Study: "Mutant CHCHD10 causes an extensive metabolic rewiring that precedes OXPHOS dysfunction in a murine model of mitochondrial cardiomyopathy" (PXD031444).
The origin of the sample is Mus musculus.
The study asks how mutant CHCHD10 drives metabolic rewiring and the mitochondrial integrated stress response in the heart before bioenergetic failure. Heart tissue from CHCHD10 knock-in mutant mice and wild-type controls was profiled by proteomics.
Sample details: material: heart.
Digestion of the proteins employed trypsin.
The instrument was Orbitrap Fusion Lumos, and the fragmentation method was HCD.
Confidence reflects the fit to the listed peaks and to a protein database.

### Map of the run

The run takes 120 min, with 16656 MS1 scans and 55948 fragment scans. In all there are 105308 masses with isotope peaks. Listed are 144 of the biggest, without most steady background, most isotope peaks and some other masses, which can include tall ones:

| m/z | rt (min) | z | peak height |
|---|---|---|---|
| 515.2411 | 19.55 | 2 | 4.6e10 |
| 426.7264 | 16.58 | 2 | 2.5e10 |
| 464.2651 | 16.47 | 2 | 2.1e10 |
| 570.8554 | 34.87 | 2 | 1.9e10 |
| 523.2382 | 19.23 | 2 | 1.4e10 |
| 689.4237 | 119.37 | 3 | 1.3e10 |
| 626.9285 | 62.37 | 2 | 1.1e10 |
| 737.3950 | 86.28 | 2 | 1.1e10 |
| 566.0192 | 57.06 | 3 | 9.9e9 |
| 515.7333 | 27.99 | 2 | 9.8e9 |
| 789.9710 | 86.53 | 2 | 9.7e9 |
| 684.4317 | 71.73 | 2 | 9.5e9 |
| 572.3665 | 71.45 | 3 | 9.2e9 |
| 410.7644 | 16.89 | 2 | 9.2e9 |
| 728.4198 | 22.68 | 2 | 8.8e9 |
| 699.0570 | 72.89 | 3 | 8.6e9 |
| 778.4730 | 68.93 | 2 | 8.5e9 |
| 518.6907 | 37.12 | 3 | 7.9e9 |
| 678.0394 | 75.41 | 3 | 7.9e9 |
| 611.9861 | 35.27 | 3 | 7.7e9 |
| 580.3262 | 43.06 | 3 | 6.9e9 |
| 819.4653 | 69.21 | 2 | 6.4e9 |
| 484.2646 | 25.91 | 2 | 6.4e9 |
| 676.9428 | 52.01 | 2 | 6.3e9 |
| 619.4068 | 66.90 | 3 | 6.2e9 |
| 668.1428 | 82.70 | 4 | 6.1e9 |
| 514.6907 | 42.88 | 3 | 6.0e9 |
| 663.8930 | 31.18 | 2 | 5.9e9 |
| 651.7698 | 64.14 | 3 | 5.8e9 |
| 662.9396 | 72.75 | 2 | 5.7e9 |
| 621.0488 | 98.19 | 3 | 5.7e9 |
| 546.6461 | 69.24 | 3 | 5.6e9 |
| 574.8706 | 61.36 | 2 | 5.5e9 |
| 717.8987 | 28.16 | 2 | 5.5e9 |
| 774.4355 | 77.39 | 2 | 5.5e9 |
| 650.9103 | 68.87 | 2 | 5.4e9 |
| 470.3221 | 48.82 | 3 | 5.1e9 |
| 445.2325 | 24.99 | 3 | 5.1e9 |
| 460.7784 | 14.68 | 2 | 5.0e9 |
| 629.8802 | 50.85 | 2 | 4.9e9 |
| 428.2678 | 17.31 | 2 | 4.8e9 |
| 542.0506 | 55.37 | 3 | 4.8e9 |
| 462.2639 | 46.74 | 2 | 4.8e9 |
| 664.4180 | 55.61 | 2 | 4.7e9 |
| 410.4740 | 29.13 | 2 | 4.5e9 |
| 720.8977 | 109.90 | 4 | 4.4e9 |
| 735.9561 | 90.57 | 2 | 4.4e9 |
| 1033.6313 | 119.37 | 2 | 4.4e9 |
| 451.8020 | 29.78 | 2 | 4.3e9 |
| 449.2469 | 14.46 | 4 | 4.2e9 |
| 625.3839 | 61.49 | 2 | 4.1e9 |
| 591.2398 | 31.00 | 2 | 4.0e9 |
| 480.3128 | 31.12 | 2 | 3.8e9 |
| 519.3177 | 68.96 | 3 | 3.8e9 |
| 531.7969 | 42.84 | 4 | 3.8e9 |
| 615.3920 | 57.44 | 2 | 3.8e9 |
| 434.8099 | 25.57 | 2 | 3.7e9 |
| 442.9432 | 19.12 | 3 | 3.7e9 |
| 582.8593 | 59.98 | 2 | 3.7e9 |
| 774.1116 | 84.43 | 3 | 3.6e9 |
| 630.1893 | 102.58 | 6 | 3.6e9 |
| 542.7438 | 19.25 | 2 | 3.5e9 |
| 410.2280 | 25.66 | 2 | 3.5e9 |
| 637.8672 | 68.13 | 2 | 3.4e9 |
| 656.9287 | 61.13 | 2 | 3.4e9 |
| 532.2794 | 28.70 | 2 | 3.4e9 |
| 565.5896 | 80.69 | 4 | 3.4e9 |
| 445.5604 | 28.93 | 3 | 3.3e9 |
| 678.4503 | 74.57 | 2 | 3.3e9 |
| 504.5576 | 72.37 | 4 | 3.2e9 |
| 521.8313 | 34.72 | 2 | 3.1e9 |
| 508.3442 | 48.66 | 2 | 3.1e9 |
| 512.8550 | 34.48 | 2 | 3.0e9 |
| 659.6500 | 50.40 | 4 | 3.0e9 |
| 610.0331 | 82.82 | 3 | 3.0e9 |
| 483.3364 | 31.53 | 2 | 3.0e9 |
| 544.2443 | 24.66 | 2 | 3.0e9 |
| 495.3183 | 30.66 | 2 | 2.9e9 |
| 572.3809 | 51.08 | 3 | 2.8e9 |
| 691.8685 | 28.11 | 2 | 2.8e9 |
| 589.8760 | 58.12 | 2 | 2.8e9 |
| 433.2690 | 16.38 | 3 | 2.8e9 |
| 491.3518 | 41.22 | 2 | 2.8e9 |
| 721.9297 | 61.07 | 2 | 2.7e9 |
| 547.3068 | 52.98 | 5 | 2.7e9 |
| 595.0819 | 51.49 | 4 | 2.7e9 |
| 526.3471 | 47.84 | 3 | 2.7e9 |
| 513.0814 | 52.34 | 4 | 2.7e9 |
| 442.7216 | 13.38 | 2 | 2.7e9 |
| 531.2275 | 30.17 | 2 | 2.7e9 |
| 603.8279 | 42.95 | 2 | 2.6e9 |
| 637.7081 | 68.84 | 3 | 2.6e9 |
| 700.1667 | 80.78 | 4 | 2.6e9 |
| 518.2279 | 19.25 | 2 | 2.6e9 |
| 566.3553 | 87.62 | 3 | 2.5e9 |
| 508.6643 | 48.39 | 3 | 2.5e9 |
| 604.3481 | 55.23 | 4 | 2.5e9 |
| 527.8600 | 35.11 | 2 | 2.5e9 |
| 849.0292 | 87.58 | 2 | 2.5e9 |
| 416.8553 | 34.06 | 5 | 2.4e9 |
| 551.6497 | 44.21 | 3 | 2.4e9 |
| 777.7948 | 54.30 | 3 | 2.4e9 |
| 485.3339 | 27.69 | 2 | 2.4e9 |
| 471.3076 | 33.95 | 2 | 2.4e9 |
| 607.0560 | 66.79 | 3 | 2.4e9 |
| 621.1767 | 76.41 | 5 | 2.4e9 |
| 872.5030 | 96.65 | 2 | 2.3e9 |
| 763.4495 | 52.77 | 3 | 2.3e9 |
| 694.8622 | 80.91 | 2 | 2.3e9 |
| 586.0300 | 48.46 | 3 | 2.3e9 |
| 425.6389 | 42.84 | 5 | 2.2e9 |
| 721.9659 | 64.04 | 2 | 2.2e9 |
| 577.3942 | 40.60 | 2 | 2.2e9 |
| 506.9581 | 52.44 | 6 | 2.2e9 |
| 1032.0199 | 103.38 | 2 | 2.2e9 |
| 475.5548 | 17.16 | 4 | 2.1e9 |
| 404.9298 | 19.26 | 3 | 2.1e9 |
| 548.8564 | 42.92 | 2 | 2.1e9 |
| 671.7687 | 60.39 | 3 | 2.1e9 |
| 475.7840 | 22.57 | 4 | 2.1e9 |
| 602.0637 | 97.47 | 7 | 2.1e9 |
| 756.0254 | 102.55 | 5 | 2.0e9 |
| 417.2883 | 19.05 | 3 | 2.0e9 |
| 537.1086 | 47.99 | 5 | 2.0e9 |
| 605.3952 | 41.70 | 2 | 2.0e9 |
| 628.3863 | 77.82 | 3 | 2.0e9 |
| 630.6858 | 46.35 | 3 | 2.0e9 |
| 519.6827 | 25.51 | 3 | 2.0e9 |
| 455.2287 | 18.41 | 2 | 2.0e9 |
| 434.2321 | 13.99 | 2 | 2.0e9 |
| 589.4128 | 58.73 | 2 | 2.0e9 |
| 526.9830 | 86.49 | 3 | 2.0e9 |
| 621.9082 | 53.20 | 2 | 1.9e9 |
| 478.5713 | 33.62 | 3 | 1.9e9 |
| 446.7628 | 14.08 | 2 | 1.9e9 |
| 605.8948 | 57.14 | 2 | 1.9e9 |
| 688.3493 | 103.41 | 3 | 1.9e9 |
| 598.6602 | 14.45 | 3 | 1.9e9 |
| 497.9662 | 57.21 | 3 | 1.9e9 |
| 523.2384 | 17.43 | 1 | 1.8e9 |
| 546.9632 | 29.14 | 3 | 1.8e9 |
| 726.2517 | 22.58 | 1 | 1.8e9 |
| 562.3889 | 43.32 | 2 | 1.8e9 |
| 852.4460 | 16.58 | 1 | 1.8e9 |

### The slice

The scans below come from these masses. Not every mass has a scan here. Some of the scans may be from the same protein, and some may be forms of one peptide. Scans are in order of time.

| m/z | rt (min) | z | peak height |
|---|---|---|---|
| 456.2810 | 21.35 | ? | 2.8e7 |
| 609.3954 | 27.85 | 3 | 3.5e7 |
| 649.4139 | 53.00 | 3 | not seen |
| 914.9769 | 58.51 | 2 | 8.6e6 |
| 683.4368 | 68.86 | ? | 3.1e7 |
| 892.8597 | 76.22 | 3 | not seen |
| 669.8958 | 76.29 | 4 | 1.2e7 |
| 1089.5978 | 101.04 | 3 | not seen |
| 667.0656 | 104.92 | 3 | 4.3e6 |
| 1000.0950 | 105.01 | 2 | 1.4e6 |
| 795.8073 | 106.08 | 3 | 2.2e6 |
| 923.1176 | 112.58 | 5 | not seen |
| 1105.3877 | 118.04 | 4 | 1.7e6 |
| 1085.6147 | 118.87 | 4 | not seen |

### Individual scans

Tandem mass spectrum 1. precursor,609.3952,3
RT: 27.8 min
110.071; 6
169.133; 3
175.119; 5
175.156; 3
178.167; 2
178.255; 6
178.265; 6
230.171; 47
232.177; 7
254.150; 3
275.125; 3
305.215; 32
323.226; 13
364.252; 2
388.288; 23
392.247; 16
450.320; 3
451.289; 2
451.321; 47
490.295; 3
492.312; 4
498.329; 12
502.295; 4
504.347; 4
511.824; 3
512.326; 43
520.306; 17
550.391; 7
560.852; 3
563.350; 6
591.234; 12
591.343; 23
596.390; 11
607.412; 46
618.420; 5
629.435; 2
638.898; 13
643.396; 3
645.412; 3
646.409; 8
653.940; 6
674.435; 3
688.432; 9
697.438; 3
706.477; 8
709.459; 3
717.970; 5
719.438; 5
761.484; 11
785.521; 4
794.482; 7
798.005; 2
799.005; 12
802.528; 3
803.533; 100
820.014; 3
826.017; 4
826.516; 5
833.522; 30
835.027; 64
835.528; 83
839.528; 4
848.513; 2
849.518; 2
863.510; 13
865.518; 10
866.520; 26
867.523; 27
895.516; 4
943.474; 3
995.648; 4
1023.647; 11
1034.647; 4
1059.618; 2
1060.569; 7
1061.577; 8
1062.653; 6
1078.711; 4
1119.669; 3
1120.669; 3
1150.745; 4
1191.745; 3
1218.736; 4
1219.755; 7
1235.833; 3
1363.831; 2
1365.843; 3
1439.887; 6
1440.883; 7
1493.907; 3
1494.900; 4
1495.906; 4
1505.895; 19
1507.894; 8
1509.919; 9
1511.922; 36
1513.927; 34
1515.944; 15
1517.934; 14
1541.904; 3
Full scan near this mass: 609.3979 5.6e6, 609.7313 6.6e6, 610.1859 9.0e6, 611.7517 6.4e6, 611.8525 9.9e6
Fragment matches: internal PVG 254.150, cleaved tag 305.215, a1 364.252, b1 392.247, y1 451.321, a2 492.312, b2-H2O 502.295, b4 2+ 512.326, b2 520.306, y2 550.391, b5 2+ 560.852, a3 563.350, b3 591.343, y3 607.412, y6 2+ 618.420, internal K[TMTpro]PV 629.435, b7 2+ 638.898, y7 2+ 653.940, b8 2+ 688.432, y4 706.477, y8-NH3 2+ 709.459, y8 2+ 717.970, y5 803.533, a4 995.648, b4 1023.647, y6 1235.833
Hits: {"[TMTpro]-SQAK[TMTpro]PVGVK[TMTpro]": "secure, 99%"}
Source protein: Activator of 90 kDa heat shock protein ATPase homolog 1 (Ahsa1, Q8BK64)

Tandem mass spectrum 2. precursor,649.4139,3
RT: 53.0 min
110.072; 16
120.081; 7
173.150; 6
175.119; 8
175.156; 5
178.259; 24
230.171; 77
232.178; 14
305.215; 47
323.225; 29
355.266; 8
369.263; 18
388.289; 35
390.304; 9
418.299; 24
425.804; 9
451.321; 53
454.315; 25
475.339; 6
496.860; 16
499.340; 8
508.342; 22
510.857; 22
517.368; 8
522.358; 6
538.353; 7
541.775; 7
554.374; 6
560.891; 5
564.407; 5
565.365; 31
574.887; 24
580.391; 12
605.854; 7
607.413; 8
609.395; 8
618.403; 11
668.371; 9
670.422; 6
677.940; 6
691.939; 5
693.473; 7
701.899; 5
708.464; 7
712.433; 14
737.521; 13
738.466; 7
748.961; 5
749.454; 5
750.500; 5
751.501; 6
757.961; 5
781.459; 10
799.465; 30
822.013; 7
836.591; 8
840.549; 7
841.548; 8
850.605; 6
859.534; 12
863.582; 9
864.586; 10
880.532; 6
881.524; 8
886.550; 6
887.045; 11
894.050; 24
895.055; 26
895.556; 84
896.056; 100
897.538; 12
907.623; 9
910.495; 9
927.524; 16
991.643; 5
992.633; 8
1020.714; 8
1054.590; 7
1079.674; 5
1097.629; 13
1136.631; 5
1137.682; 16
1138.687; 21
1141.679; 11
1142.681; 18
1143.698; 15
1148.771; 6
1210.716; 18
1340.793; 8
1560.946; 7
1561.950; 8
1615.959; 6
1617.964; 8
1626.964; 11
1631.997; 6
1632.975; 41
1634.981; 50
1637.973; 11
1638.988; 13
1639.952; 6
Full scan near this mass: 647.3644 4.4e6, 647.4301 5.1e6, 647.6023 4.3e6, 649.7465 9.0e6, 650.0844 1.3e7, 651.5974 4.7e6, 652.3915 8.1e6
Fragment matches: cleaved tag 305.215, b1 2+ 369.263, y1 451.321, b3 2+ 475.339, y2 508.342, b4 2+ 510.857, b5 2+ 554.374, y3 607.413, b7 2+ 670.422, y4 708.464, b1 737.521, b2 836.591, b4 1020.714
Hits: {"[TMTpro]-K[TMTpro]VIASMTVGK[TMTpro]": "probable, 85%"}
Source protein: AP-1 complex subunit beta-1 (Ap1b1, O35643)
Probable second peptide in the scan: [TMTpro]-K[TMTpro]LGIQSFNK[TMTpro]/3 at m/z 649.75, with y2 565.365, y3 712.433, y4 799.465, b2 850.605, b3 907.623, y5 927.524, y7 1097.629, b5 1148.771, y8 1210.716

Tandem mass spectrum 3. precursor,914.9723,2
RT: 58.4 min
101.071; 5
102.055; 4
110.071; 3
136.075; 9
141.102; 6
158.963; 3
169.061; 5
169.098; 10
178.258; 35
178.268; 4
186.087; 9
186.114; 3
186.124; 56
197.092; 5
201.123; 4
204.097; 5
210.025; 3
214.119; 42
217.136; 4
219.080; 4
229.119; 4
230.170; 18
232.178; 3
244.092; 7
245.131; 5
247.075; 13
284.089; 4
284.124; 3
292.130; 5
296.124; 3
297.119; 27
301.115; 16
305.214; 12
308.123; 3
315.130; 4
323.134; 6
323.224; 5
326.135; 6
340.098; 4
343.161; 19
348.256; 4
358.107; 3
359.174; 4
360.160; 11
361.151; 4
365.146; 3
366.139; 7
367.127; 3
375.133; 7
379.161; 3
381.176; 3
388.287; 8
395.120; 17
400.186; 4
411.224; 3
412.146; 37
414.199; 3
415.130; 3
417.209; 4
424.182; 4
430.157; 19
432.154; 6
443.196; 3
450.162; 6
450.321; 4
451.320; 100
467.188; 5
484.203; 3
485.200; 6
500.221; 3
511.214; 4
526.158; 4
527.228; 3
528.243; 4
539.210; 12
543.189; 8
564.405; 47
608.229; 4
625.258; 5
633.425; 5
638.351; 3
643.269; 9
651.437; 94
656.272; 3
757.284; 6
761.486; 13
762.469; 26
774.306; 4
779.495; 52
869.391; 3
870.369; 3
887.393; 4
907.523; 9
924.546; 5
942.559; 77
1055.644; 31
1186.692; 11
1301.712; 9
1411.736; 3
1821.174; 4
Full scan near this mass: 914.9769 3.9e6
Fragment matches: immonium Q 101.071, immonium E 102.055, immonium Y 136.075, internal GQ 186.087, a2 186.124, b2-NH3 197.092, internal SL 201.123, b2 214.119, internal ML-CO 217.136, internal DM-CO 219.080, internal VE 229.119, internal QD 244.092, internal ML 245.131, internal DM 247.075, internal YQ 292.130, internal EGQ-H2O 297.119, internal GQD 301.115, cleaved tag 305.214, internal EGQ 315.130, b3-NH3 326.135, b3 343.161, internal DML 360.160, internal YQS-H2O 361.151, internal QDM 375.133, internal YQS 379.161, b4 400.186, internal VEGQ 414.199, internal EGQD 430.157, internal GQDM 432.154, y1 451.320, b5-NH3 511.214, b5 528.243, y2 564.405, b6-H2O 625.258, y3-H2O 633.425, b6 643.269, y3 651.437, b7-NH3 757.284, y4-H2O 761.486, y4-NH3 762.469, b7 774.306, y4 779.495, b8-H2O 869.391, b8-NH3 870.369, b8 887.393, y5-H2O 924.546, y5 942.559, y6 1055.644, y7 1186.692, y8 1301.712
Hits: {"NVEGQDMLYQSLK[TMTpro]": "secure, 99%"}
Source protein: AP-1 complex subunit beta-1 (Ap1b1, O35643) (or a close relative)

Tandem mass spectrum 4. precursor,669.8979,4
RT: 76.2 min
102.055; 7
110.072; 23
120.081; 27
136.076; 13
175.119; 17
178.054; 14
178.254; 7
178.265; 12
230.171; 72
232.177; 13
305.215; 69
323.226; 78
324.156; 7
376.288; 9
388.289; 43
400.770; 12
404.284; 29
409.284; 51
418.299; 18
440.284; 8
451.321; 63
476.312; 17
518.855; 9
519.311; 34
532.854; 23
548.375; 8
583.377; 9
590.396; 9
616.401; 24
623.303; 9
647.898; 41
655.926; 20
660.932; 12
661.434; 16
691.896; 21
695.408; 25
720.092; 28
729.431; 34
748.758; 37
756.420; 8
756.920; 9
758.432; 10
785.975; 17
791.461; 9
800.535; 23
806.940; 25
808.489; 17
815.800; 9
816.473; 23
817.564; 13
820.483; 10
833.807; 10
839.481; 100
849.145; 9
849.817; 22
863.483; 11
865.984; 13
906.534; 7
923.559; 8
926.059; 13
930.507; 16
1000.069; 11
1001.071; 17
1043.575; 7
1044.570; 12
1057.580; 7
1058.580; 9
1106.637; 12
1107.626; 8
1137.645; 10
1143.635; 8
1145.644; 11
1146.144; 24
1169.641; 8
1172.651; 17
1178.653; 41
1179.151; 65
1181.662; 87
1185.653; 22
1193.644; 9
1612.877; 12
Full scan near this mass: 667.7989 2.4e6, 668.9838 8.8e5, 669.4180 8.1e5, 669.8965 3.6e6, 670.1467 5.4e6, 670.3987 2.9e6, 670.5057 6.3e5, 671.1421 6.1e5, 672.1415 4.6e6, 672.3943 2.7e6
Fragment matches: immonium E 102.055, immonium Y 136.076, cleaved tag 305.215, a1 376.288, y4-NH3 2+ 400.770, b1 404.284, y4 2+ 409.284, y1 451.321, b3 2+ 476.312, b2 519.311, b4 2+ 532.854, b5 2+ 583.377, y2-NH3 590.396, b6 2+ 647.898, y8 2+ 691.896, y12 3+ 720.092, b7 2+ 729.431, y9 2+ 756.420, y9 2+ 13C 756.920, y13 3+ 758.432, b8 2+ 785.975, y4-NH3 800.535, y10 2+ 806.940, y4 817.564, y11 2+ 863.483, b9 2+ 865.984, b10 2+ 930.507, y6 1106.637, y10 1612.877
Hits: {"[TMTpro]-VDK[TMTpro]ITEYLC[Carbamidomethyl]EPLRK[TMTpro]": "secure, 99%"}
Source protein: AP-1 complex subunit beta-1 (Ap1b1, O35643) (or a close relative)

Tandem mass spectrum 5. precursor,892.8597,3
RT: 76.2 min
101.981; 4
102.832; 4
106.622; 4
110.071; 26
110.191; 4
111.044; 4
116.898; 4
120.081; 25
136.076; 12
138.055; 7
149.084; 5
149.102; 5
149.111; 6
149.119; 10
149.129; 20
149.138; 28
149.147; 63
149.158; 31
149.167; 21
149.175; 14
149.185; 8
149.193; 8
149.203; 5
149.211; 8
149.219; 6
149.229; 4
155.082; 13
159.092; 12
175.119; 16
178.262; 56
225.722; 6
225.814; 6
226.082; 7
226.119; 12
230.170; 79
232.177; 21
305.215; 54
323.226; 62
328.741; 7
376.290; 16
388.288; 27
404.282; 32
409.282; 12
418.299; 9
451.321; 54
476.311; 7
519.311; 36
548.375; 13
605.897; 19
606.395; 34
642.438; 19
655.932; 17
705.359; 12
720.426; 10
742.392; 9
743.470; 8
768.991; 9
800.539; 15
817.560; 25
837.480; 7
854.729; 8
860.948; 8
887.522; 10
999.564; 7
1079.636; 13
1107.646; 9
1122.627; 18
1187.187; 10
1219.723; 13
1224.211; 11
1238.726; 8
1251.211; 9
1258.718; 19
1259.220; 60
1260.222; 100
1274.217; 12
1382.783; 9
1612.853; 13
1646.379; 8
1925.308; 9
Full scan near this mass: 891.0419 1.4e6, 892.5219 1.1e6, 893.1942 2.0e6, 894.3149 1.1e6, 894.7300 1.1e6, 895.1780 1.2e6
The same neutral mass as scan 4, in a different charge state and at about the same time. The peaks in common include scan 4's b1, b2, b3 2+, y1, y4 and y4 2+.
Fragment matches: immonium Y 136.076, cleaved tag 305.215, a1 376.290, b1 404.282, y4 2+ 409.282, y1 451.321, b3 2+ 476.311, b2 519.311, b7-H2O 2+ 720.426, y4-NH3 800.539, y4 817.560, y12 2+ 1079.636, y7 1219.723, y8 1382.783
Hits: {"[TMTpro]-VDK[TMTpro]ITEYLC[Carbamidomethyl]EPLRK[TMTpro]": "secure, 99%"}
Source protein: AP-1 complex subunit beta-1 (Ap1b1, O35643) (or a close relative)

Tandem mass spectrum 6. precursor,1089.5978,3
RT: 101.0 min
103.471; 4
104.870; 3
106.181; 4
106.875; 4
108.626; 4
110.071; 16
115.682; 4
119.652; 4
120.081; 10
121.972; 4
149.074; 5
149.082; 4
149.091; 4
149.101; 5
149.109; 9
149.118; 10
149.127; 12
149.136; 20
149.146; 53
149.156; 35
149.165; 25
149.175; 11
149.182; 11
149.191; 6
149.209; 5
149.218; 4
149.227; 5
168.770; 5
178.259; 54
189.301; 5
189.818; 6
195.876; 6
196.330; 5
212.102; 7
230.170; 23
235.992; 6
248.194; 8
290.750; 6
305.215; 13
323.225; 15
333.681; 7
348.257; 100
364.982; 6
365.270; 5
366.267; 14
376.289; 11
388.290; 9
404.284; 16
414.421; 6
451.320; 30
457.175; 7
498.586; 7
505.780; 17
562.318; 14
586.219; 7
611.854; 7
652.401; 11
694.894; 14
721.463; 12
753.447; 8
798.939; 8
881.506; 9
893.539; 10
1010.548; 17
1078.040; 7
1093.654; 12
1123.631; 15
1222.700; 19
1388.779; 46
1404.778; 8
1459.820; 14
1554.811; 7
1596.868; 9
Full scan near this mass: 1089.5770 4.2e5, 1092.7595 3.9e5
Fragment matches: immonium H 110.071, immonium F 120.081, cleaved tag 305.215, a1 376.289, b1 404.284, y1 451.320, b3 652.401, y11 2+ 694.894, y4 721.463, b4 753.447, y13 2+ 798.939, b5 881.506, b6 1010.548, b7 1123.631, b8 1222.700, y11 1388.779, b10-NH3 1404.778, y12 1459.820, y13 1596.868
Hits: {"[TMTpro]-VFTTQELVQAFTHAPAALEADRGGK[TMTpro] as its M+1 isotope": "probable, 85%", "[TMTpro]-VFTTQELVQ[Deamidated]AFTHAPAALEADRGGK[TMTpro]": "outside chance, 15%"}
A deamidated peptide is hard to tell from a heavier isotope of the unmodified one.
Source protein: Activator of 90 kDa heat shock protein ATPase homolog 1 (Ahsa1, Q8BK64)

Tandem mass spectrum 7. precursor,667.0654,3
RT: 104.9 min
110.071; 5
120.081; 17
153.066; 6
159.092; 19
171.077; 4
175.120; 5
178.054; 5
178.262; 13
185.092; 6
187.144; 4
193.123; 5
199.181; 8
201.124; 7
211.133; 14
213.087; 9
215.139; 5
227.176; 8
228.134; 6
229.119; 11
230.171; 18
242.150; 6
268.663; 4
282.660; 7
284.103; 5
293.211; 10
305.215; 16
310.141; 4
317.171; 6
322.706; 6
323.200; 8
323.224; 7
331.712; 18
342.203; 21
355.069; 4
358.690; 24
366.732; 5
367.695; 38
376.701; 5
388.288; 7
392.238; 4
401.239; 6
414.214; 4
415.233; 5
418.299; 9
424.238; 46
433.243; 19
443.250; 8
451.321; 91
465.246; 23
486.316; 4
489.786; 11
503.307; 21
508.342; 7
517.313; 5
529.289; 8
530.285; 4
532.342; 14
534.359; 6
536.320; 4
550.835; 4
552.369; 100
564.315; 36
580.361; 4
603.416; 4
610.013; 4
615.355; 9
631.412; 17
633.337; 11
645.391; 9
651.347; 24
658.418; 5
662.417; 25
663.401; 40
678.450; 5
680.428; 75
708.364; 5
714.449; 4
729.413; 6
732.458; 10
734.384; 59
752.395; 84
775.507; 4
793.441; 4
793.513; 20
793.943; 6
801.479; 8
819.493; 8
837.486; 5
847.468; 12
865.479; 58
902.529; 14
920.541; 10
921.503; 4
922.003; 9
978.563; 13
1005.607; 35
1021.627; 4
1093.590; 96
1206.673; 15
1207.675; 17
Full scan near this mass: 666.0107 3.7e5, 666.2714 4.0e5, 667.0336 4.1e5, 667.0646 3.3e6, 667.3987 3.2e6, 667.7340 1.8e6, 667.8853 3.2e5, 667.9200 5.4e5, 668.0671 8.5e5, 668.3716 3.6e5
Fragment matches: internal TL-CO 187.144, internal LL-CO 199.181, internal LD-CO 201.124, internal TL 215.139, internal LL 227.176, internal LD 229.119, internal IQ 242.150, cleaved tag 305.215, y3-H2O 2+ 331.712, internal LLD 342.203, internal VSTL 401.239, internal TLLD 443.250, y1 451.321, b1 465.246, y2-H2O 534.359, a2 536.320, y2 552.369, b2 564.315, b3-H2O 633.337, b3 651.347, y3-H2O 662.417, y3-NH3 663.401, y3 680.428, b4-H2O 734.384, b4 752.395, y4-H2O 775.507, y4 793.513, a5 837.486, b5-H2O 847.468, b5 865.479, b6 978.563, y6 1021.627, b7 1093.590, b8 1206.673, b8 13C 1207.675
Hits: {"[TMTpro]-C[Carbamidomethyl]VSTLLDLIQTK[TMTpro]": "secure, 99%"}
Source protein: AP-1 complex subunit beta-1 (Ap1b1, O35643) (or a close relative)

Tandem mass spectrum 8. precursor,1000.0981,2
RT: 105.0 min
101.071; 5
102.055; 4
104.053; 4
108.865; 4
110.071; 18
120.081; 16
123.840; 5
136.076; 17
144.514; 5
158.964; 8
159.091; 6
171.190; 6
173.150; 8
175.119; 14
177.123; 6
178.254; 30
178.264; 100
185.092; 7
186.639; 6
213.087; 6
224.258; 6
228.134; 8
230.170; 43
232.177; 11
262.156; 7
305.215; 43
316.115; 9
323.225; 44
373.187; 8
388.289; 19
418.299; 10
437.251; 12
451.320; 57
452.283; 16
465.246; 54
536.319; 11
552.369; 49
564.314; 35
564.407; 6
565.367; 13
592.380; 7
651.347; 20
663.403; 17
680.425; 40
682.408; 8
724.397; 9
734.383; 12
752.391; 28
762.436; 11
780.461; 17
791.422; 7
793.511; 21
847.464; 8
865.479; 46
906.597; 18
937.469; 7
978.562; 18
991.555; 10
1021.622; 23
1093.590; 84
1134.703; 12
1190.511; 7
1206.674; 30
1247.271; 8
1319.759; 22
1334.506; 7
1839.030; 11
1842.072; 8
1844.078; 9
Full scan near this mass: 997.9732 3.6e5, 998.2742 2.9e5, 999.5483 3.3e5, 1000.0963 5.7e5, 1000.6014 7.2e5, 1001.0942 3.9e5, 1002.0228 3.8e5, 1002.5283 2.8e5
Same neutral mass as scan 7, at another charge and at about the same time. Recurring here: that scan's b6, b7, b8, y1, y2, y3, y4 and y6.
Fragment matches: immonium Q 101.071, cleaved tag 305.215, a1 437.251, y1 451.320, b1 465.246, a2 536.319, y2 552.369, b2 564.314, b3 651.347, y3-NH3 663.403, y3 680.425, a4 724.397, b4-H2O 734.383, b4 752.391, y4 793.511, b5-H2O 847.464, b5 865.479, y5 906.597, b6 978.562, y6 1021.622, b7 1093.590, y7 1134.703, b8 1206.674, b9 1319.759
Hits: {"[TMTpro]-C[Carbamidomethyl]VSTLLDLIQTK[TMTpro]": "probable, 90%"}
Source protein: AP-1 complex subunit beta-1 (Ap1b1, O35643) (or a close relative)

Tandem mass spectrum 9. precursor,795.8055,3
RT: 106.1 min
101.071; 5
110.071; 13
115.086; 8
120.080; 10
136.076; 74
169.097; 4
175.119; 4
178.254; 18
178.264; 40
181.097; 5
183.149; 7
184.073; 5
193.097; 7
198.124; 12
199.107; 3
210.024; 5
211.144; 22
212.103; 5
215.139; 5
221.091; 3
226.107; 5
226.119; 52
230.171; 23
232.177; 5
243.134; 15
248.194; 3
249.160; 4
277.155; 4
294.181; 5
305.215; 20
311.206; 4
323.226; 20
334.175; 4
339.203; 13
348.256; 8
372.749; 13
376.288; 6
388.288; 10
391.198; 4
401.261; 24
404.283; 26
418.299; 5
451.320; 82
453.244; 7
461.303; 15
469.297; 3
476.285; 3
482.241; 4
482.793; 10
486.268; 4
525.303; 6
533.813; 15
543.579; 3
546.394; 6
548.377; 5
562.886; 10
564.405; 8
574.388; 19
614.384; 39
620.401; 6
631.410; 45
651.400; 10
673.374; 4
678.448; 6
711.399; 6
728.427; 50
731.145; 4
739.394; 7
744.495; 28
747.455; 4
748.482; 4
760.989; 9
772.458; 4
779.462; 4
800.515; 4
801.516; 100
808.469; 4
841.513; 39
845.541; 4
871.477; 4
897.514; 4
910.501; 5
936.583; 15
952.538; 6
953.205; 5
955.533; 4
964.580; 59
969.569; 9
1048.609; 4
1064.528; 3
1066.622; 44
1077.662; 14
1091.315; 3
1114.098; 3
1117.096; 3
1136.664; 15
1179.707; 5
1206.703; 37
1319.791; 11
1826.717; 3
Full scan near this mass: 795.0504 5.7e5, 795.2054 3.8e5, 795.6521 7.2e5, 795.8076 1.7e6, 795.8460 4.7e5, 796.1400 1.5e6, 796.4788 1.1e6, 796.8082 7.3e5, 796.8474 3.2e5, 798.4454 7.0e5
Fragment matches: immonium Q 101.071, immonium Y 136.076, internal LP-CO 183.149, internal GY-CO 193.097, internal PQ-CO 198.124, internal LP 211.144, internal LE-CO 215.139, internal GY 221.091, internal PQ 226.119, internal LE 243.134, internal YL-CO 249.160, internal YL 277.155, cleaved tag 305.215, internal LGY 334.175, internal LPQ 339.203, a1 376.288, internal INY 391.198, b1 404.283, y1 451.320, internal PQIN 453.244, b2 461.303, y6-NH3 2+ 525.303, y6 2+ 533.813, a3 546.394, b3 574.388, y2 614.384, b4 631.410, y3-NH3 711.399, y3 728.427, b5 744.495, b6 801.516, y4 841.513, y13-H2O 2+ 897.514, a7 936.583, y5-NH3 952.538, b7 964.580, y5 969.569, y6 1066.622, b8 1077.662, y7 1179.707, b9 1206.703, b10 1319.791
Hits: {"[TMTpro]-VGLGLGYLELPQINYK[TMTpro]": "secure, 99%"}
Source protein: Protein flightless-1 homolog (Flii, Q9JJ28)

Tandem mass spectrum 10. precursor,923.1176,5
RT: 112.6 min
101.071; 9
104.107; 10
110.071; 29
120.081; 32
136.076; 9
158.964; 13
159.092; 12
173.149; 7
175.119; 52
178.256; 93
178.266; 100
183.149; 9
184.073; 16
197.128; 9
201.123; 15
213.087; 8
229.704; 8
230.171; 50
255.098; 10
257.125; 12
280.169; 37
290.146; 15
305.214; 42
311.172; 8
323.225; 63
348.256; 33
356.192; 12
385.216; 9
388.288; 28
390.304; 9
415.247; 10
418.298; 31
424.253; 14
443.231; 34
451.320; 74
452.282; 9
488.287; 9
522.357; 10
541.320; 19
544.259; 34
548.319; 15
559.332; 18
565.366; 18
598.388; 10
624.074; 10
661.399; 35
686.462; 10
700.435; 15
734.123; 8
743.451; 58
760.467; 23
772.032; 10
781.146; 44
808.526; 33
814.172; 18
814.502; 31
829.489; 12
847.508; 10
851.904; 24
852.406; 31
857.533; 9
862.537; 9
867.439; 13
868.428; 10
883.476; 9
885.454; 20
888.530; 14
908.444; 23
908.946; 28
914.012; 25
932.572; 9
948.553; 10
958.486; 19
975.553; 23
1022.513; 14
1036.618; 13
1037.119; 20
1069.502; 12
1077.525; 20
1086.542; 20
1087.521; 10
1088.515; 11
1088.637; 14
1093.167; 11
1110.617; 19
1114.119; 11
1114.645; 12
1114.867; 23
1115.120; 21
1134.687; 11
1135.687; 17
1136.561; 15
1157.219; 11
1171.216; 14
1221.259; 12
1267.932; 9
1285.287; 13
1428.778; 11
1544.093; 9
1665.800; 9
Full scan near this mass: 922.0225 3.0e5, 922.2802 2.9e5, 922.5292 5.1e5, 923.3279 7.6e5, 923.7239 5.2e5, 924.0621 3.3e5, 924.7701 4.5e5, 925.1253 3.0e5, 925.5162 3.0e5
Fragment matches: immonium Q 101.071, immonium F 120.081, y1 175.119, y4 2+ 280.169, y2 290.146, cleaved tag 305.214, internal VQQ 356.192, a1 390.304, b1 418.298, y7 2+ 443.231, y4-H2O 541.320, y9 2+ 544.259, y4 559.332, b2 565.366, b8 3+ 624.074, b10 3+ 700.435, b11 3+ 743.451, b5 2+ 772.032, b12 3+ 781.146, b13 3+ 814.172, b13 3+ 13C 814.502, y15 2+ 851.904, y15 2+ 13C 852.406, y7-H2O 867.439, y7-NH3 868.428, y7 885.454, y16 2+ 908.444, y16 2+ 13C 908.946, b16 3+ 932.572, y9-H2O 1069.502, y19-NH3 2+ 1077.525, y9 1087.521, b12 2+ 1171.216
Hits: {"[TMTpro]-LFLK[TMTpro]K[TMTpro]PTETQELVQQVLSLATQDSDNPDLRDR as its M+1 isotope": "outside chance, 35%", "[TMTpro]-LFLK[TMTpro]K[TMTpro]PTETQELVQ[Deamidated]QVLSLATQDSDNPDLRDR": "outside chance, 25%", "[TMTpro]-LFLK[TMTpro]K[TMTpro]PTETQELVQQ[Deamidated]VLSLATQDSDNPDLRDR": "outside chance, 15%", "[TMTpro]-LFLK[TMTpro]K[TMTpro]PTETQ[Deamidated]ELVQQVLSLATQDSDNPDLRDR": "outside chance, 10%"}
Source protein: AP-1 complex subunit beta-1 (Ap1b1, O35643)

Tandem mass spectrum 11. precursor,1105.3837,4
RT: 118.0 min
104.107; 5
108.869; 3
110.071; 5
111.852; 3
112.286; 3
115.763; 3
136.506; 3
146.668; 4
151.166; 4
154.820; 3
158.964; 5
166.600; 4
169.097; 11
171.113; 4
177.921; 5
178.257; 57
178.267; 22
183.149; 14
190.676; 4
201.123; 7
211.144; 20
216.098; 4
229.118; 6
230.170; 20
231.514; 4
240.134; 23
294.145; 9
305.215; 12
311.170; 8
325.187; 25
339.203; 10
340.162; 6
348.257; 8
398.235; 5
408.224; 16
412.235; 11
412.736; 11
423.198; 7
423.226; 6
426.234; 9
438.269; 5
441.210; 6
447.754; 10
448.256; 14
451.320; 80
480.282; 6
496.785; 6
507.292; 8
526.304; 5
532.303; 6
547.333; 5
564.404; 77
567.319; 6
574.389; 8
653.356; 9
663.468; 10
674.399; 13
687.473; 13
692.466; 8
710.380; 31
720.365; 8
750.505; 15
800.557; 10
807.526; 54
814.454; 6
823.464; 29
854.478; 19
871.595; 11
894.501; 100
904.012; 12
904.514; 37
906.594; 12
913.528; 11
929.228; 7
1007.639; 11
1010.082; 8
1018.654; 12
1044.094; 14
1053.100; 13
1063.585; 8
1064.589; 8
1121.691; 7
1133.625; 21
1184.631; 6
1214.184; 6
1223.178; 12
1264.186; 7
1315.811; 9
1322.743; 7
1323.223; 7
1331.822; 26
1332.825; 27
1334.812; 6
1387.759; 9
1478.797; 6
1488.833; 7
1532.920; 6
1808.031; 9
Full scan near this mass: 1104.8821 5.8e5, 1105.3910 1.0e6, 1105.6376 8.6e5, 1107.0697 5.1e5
Fragment matches: immonium H 110.071, internal AP 169.097, internal GL 171.113, internal PL-CO 183.149, internal LS 201.123, internal PL 211.144, internal NT 216.098, internal VE 229.118, internal APA 240.134, cleaved tag 305.215, internal APAA 311.170, internal PLN 325.187, internal PLQ 339.203, internal PLNT 426.234, internal PLQV 438.269, y1 451.320, y2 564.404, b3 653.356, y3 663.468, internal PLQVHV 674.399, b4 710.380, y4 750.505, y5 807.526, b5 823.464, b14 2+ 854.478, b6 894.501, b15 2+ 904.012, b15 2+ 13C 904.514, y6 906.594, y7 1007.639, b18-NH3 2+ 1044.094, y8 1121.691, b9 1133.625, b22-H2O 2+ 1264.186, y10 1331.822, y10 13C 1332.825, b26-NH3 2+ 1478.797
Hits: {"[TMTpro]-NSFGLAPAAPLQVHVPLSPN[Deamidated]QTVEISLPLNTVGSVLK[TMTpro] as its M+1 isotope": "uncertain, 50%", "[TMTpro]-NSFGLAPAAPLQVHVPLSPNQTVEISLPLNTVGSVLK[TMTpro] as its M+2 isotope": "outside chance, 15%", "[TMTpro]-NSFGLAPAAPLQVHVPLSPNQ[Deamidated]TVEISLPLNTVGSVLK[TMTpro] as its M+1 isotope": "outside chance, 10%", "[TMTpro]-NSFGLAPAAPLQ[Deamidated]VHVPLSPNQTVEISLPLNTVGSVLK[TMTpro] as its M+1 isotope": "outside chance, 5%"}
A deamidated peptide is hard to tell from a heavier isotope of the unmodified one.
Source protein: AP-1 complex subunit beta-1 (Ap1b1, O35643)

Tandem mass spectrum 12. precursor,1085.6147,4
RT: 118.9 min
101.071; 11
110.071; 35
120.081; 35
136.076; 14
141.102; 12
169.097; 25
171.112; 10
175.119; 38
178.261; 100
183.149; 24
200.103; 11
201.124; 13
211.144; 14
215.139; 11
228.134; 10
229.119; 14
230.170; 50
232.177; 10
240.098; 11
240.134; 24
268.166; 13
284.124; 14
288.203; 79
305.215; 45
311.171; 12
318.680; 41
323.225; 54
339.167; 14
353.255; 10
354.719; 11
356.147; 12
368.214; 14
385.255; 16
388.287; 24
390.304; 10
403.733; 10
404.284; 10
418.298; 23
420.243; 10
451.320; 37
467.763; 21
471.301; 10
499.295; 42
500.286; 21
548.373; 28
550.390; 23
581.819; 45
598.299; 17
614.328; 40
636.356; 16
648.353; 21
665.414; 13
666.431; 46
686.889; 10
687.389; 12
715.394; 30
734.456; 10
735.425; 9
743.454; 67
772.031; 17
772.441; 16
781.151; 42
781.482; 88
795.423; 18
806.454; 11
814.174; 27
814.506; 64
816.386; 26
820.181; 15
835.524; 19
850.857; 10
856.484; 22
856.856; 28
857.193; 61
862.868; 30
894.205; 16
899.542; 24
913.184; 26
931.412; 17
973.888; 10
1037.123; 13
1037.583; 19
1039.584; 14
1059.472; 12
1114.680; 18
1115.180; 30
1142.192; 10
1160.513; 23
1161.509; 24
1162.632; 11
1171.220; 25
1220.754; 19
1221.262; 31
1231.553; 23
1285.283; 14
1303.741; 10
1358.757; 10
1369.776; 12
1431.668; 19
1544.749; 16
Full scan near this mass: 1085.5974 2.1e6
Fragment matches: immonium Q 101.071, immonium F 120.081, y1 175.119, y2 288.203, cleaved tag 305.215, a1 390.304, b1 418.298, y4 500.286, y5 614.328, b11 3+ 743.454, b5 2+ 772.031, b12 3+ 781.151, b12 3+ 13C 781.482, b13 3+ 814.174, b13 3+ 13C 814.506, y7 816.386, b14 3+ 856.856, b14 3+ 13C 857.193, b15 3+ 899.542, y8 931.412, y9 1059.472, b11 2+ 1114.680, b11 2+ 13C 1115.180, y10 1160.513, y10 13C 1161.509, b12 2+ 1171.220, b13 2+ 1220.754, b13 2+ 13C 1221.262, y11 1231.553, y13 1431.668, y14 1544.749
Hits: {"[TMTpro]-LFLK[TMTpro]K[TMTpro]PTETQELVQQVLSLATQDSDNPDLR": "secure, 99%"}
Source protein: AP-1 complex subunit beta-1 (Ap1b1, O35643)

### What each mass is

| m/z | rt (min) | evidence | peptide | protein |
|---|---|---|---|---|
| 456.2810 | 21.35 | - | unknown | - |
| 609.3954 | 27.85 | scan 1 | [TMTpro]-SQAK[TMTpro]PVGVK[TMTpro] | Ahsa1 |
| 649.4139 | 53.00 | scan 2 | [TMTpro]-K[TMTpro]VIASMTVGK[TMTpro] | Ap1b1 |
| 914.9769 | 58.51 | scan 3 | NVEGQDMLYQSLK[TMTpro] | Ap1b1 (or a close relative) |
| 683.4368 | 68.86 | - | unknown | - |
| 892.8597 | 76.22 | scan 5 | [TMTpro]-VDK[TMTpro]ITEYLC[Carbamidomethyl]EPLRK[TMTpro] | Ap1b1 (or a close relative) |
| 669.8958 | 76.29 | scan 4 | [TMTpro]-VDK[TMTpro]ITEYLC[Carbamidomethyl]EPLRK[TMTpro] | Ap1b1 (or a close relative) |
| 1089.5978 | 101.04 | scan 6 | [TMTpro]-VFTTQELVQAFTHAPAALEADRGGK[TMTpro] as its M+1 isotope | Ahsa1 |
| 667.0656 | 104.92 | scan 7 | [TMTpro]-C[Carbamidomethyl]VSTLLDLIQTK[TMTpro] | Ap1b1 (or a close relative) |
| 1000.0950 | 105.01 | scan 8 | [TMTpro]-C[Carbamidomethyl]VSTLLDLIQTK[TMTpro] | Ap1b1 (or a close relative) |
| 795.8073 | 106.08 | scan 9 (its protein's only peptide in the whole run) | [TMTpro]-VGLGLGYLELPQINYK[TMTpro] | Flii (rests on one peptide) |
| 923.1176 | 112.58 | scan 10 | [TMTpro]-LFLK[TMTpro]K[TMTpro]PTETQELVQQVLSLATQDSDNPDLRDR as its M+1 isotope (modification uncertain) | Ap1b1 |
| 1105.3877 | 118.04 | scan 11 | [TMTpro]-NSFGLAPAAPLQVHVPLSPN[Deamidated]QTVEISLPLNTVGSVLK[TMTpro] as its M+1 isotope (uncertain) | Ap1b1 |
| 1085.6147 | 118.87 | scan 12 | [TMTpro]-LFLK[TMTpro]K[TMTpro]PTETQELVQQVLSLATQDSDNPDLR | Ap1b1 |

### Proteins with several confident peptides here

- Scans 1 and 6: 2 peptides of Activator of 90 kDa heat shock protein ATPase homolog 1 (Ahsa1, Q8BK64). These scans cover residues 195-203 and 225-249 of its 338 residues.
- Scans 2, 3, 4, 5, 7, 8, 10, 11 and 12: 7 peptides of AP-1 complex subunit beta-1 (Ap1b1, O35643). These scans cover residues 36-45, 115-128, 391-402, 491-522, 766-802 and 886-898 of its 943 residues. 3 of the peptides could also come from a close relative.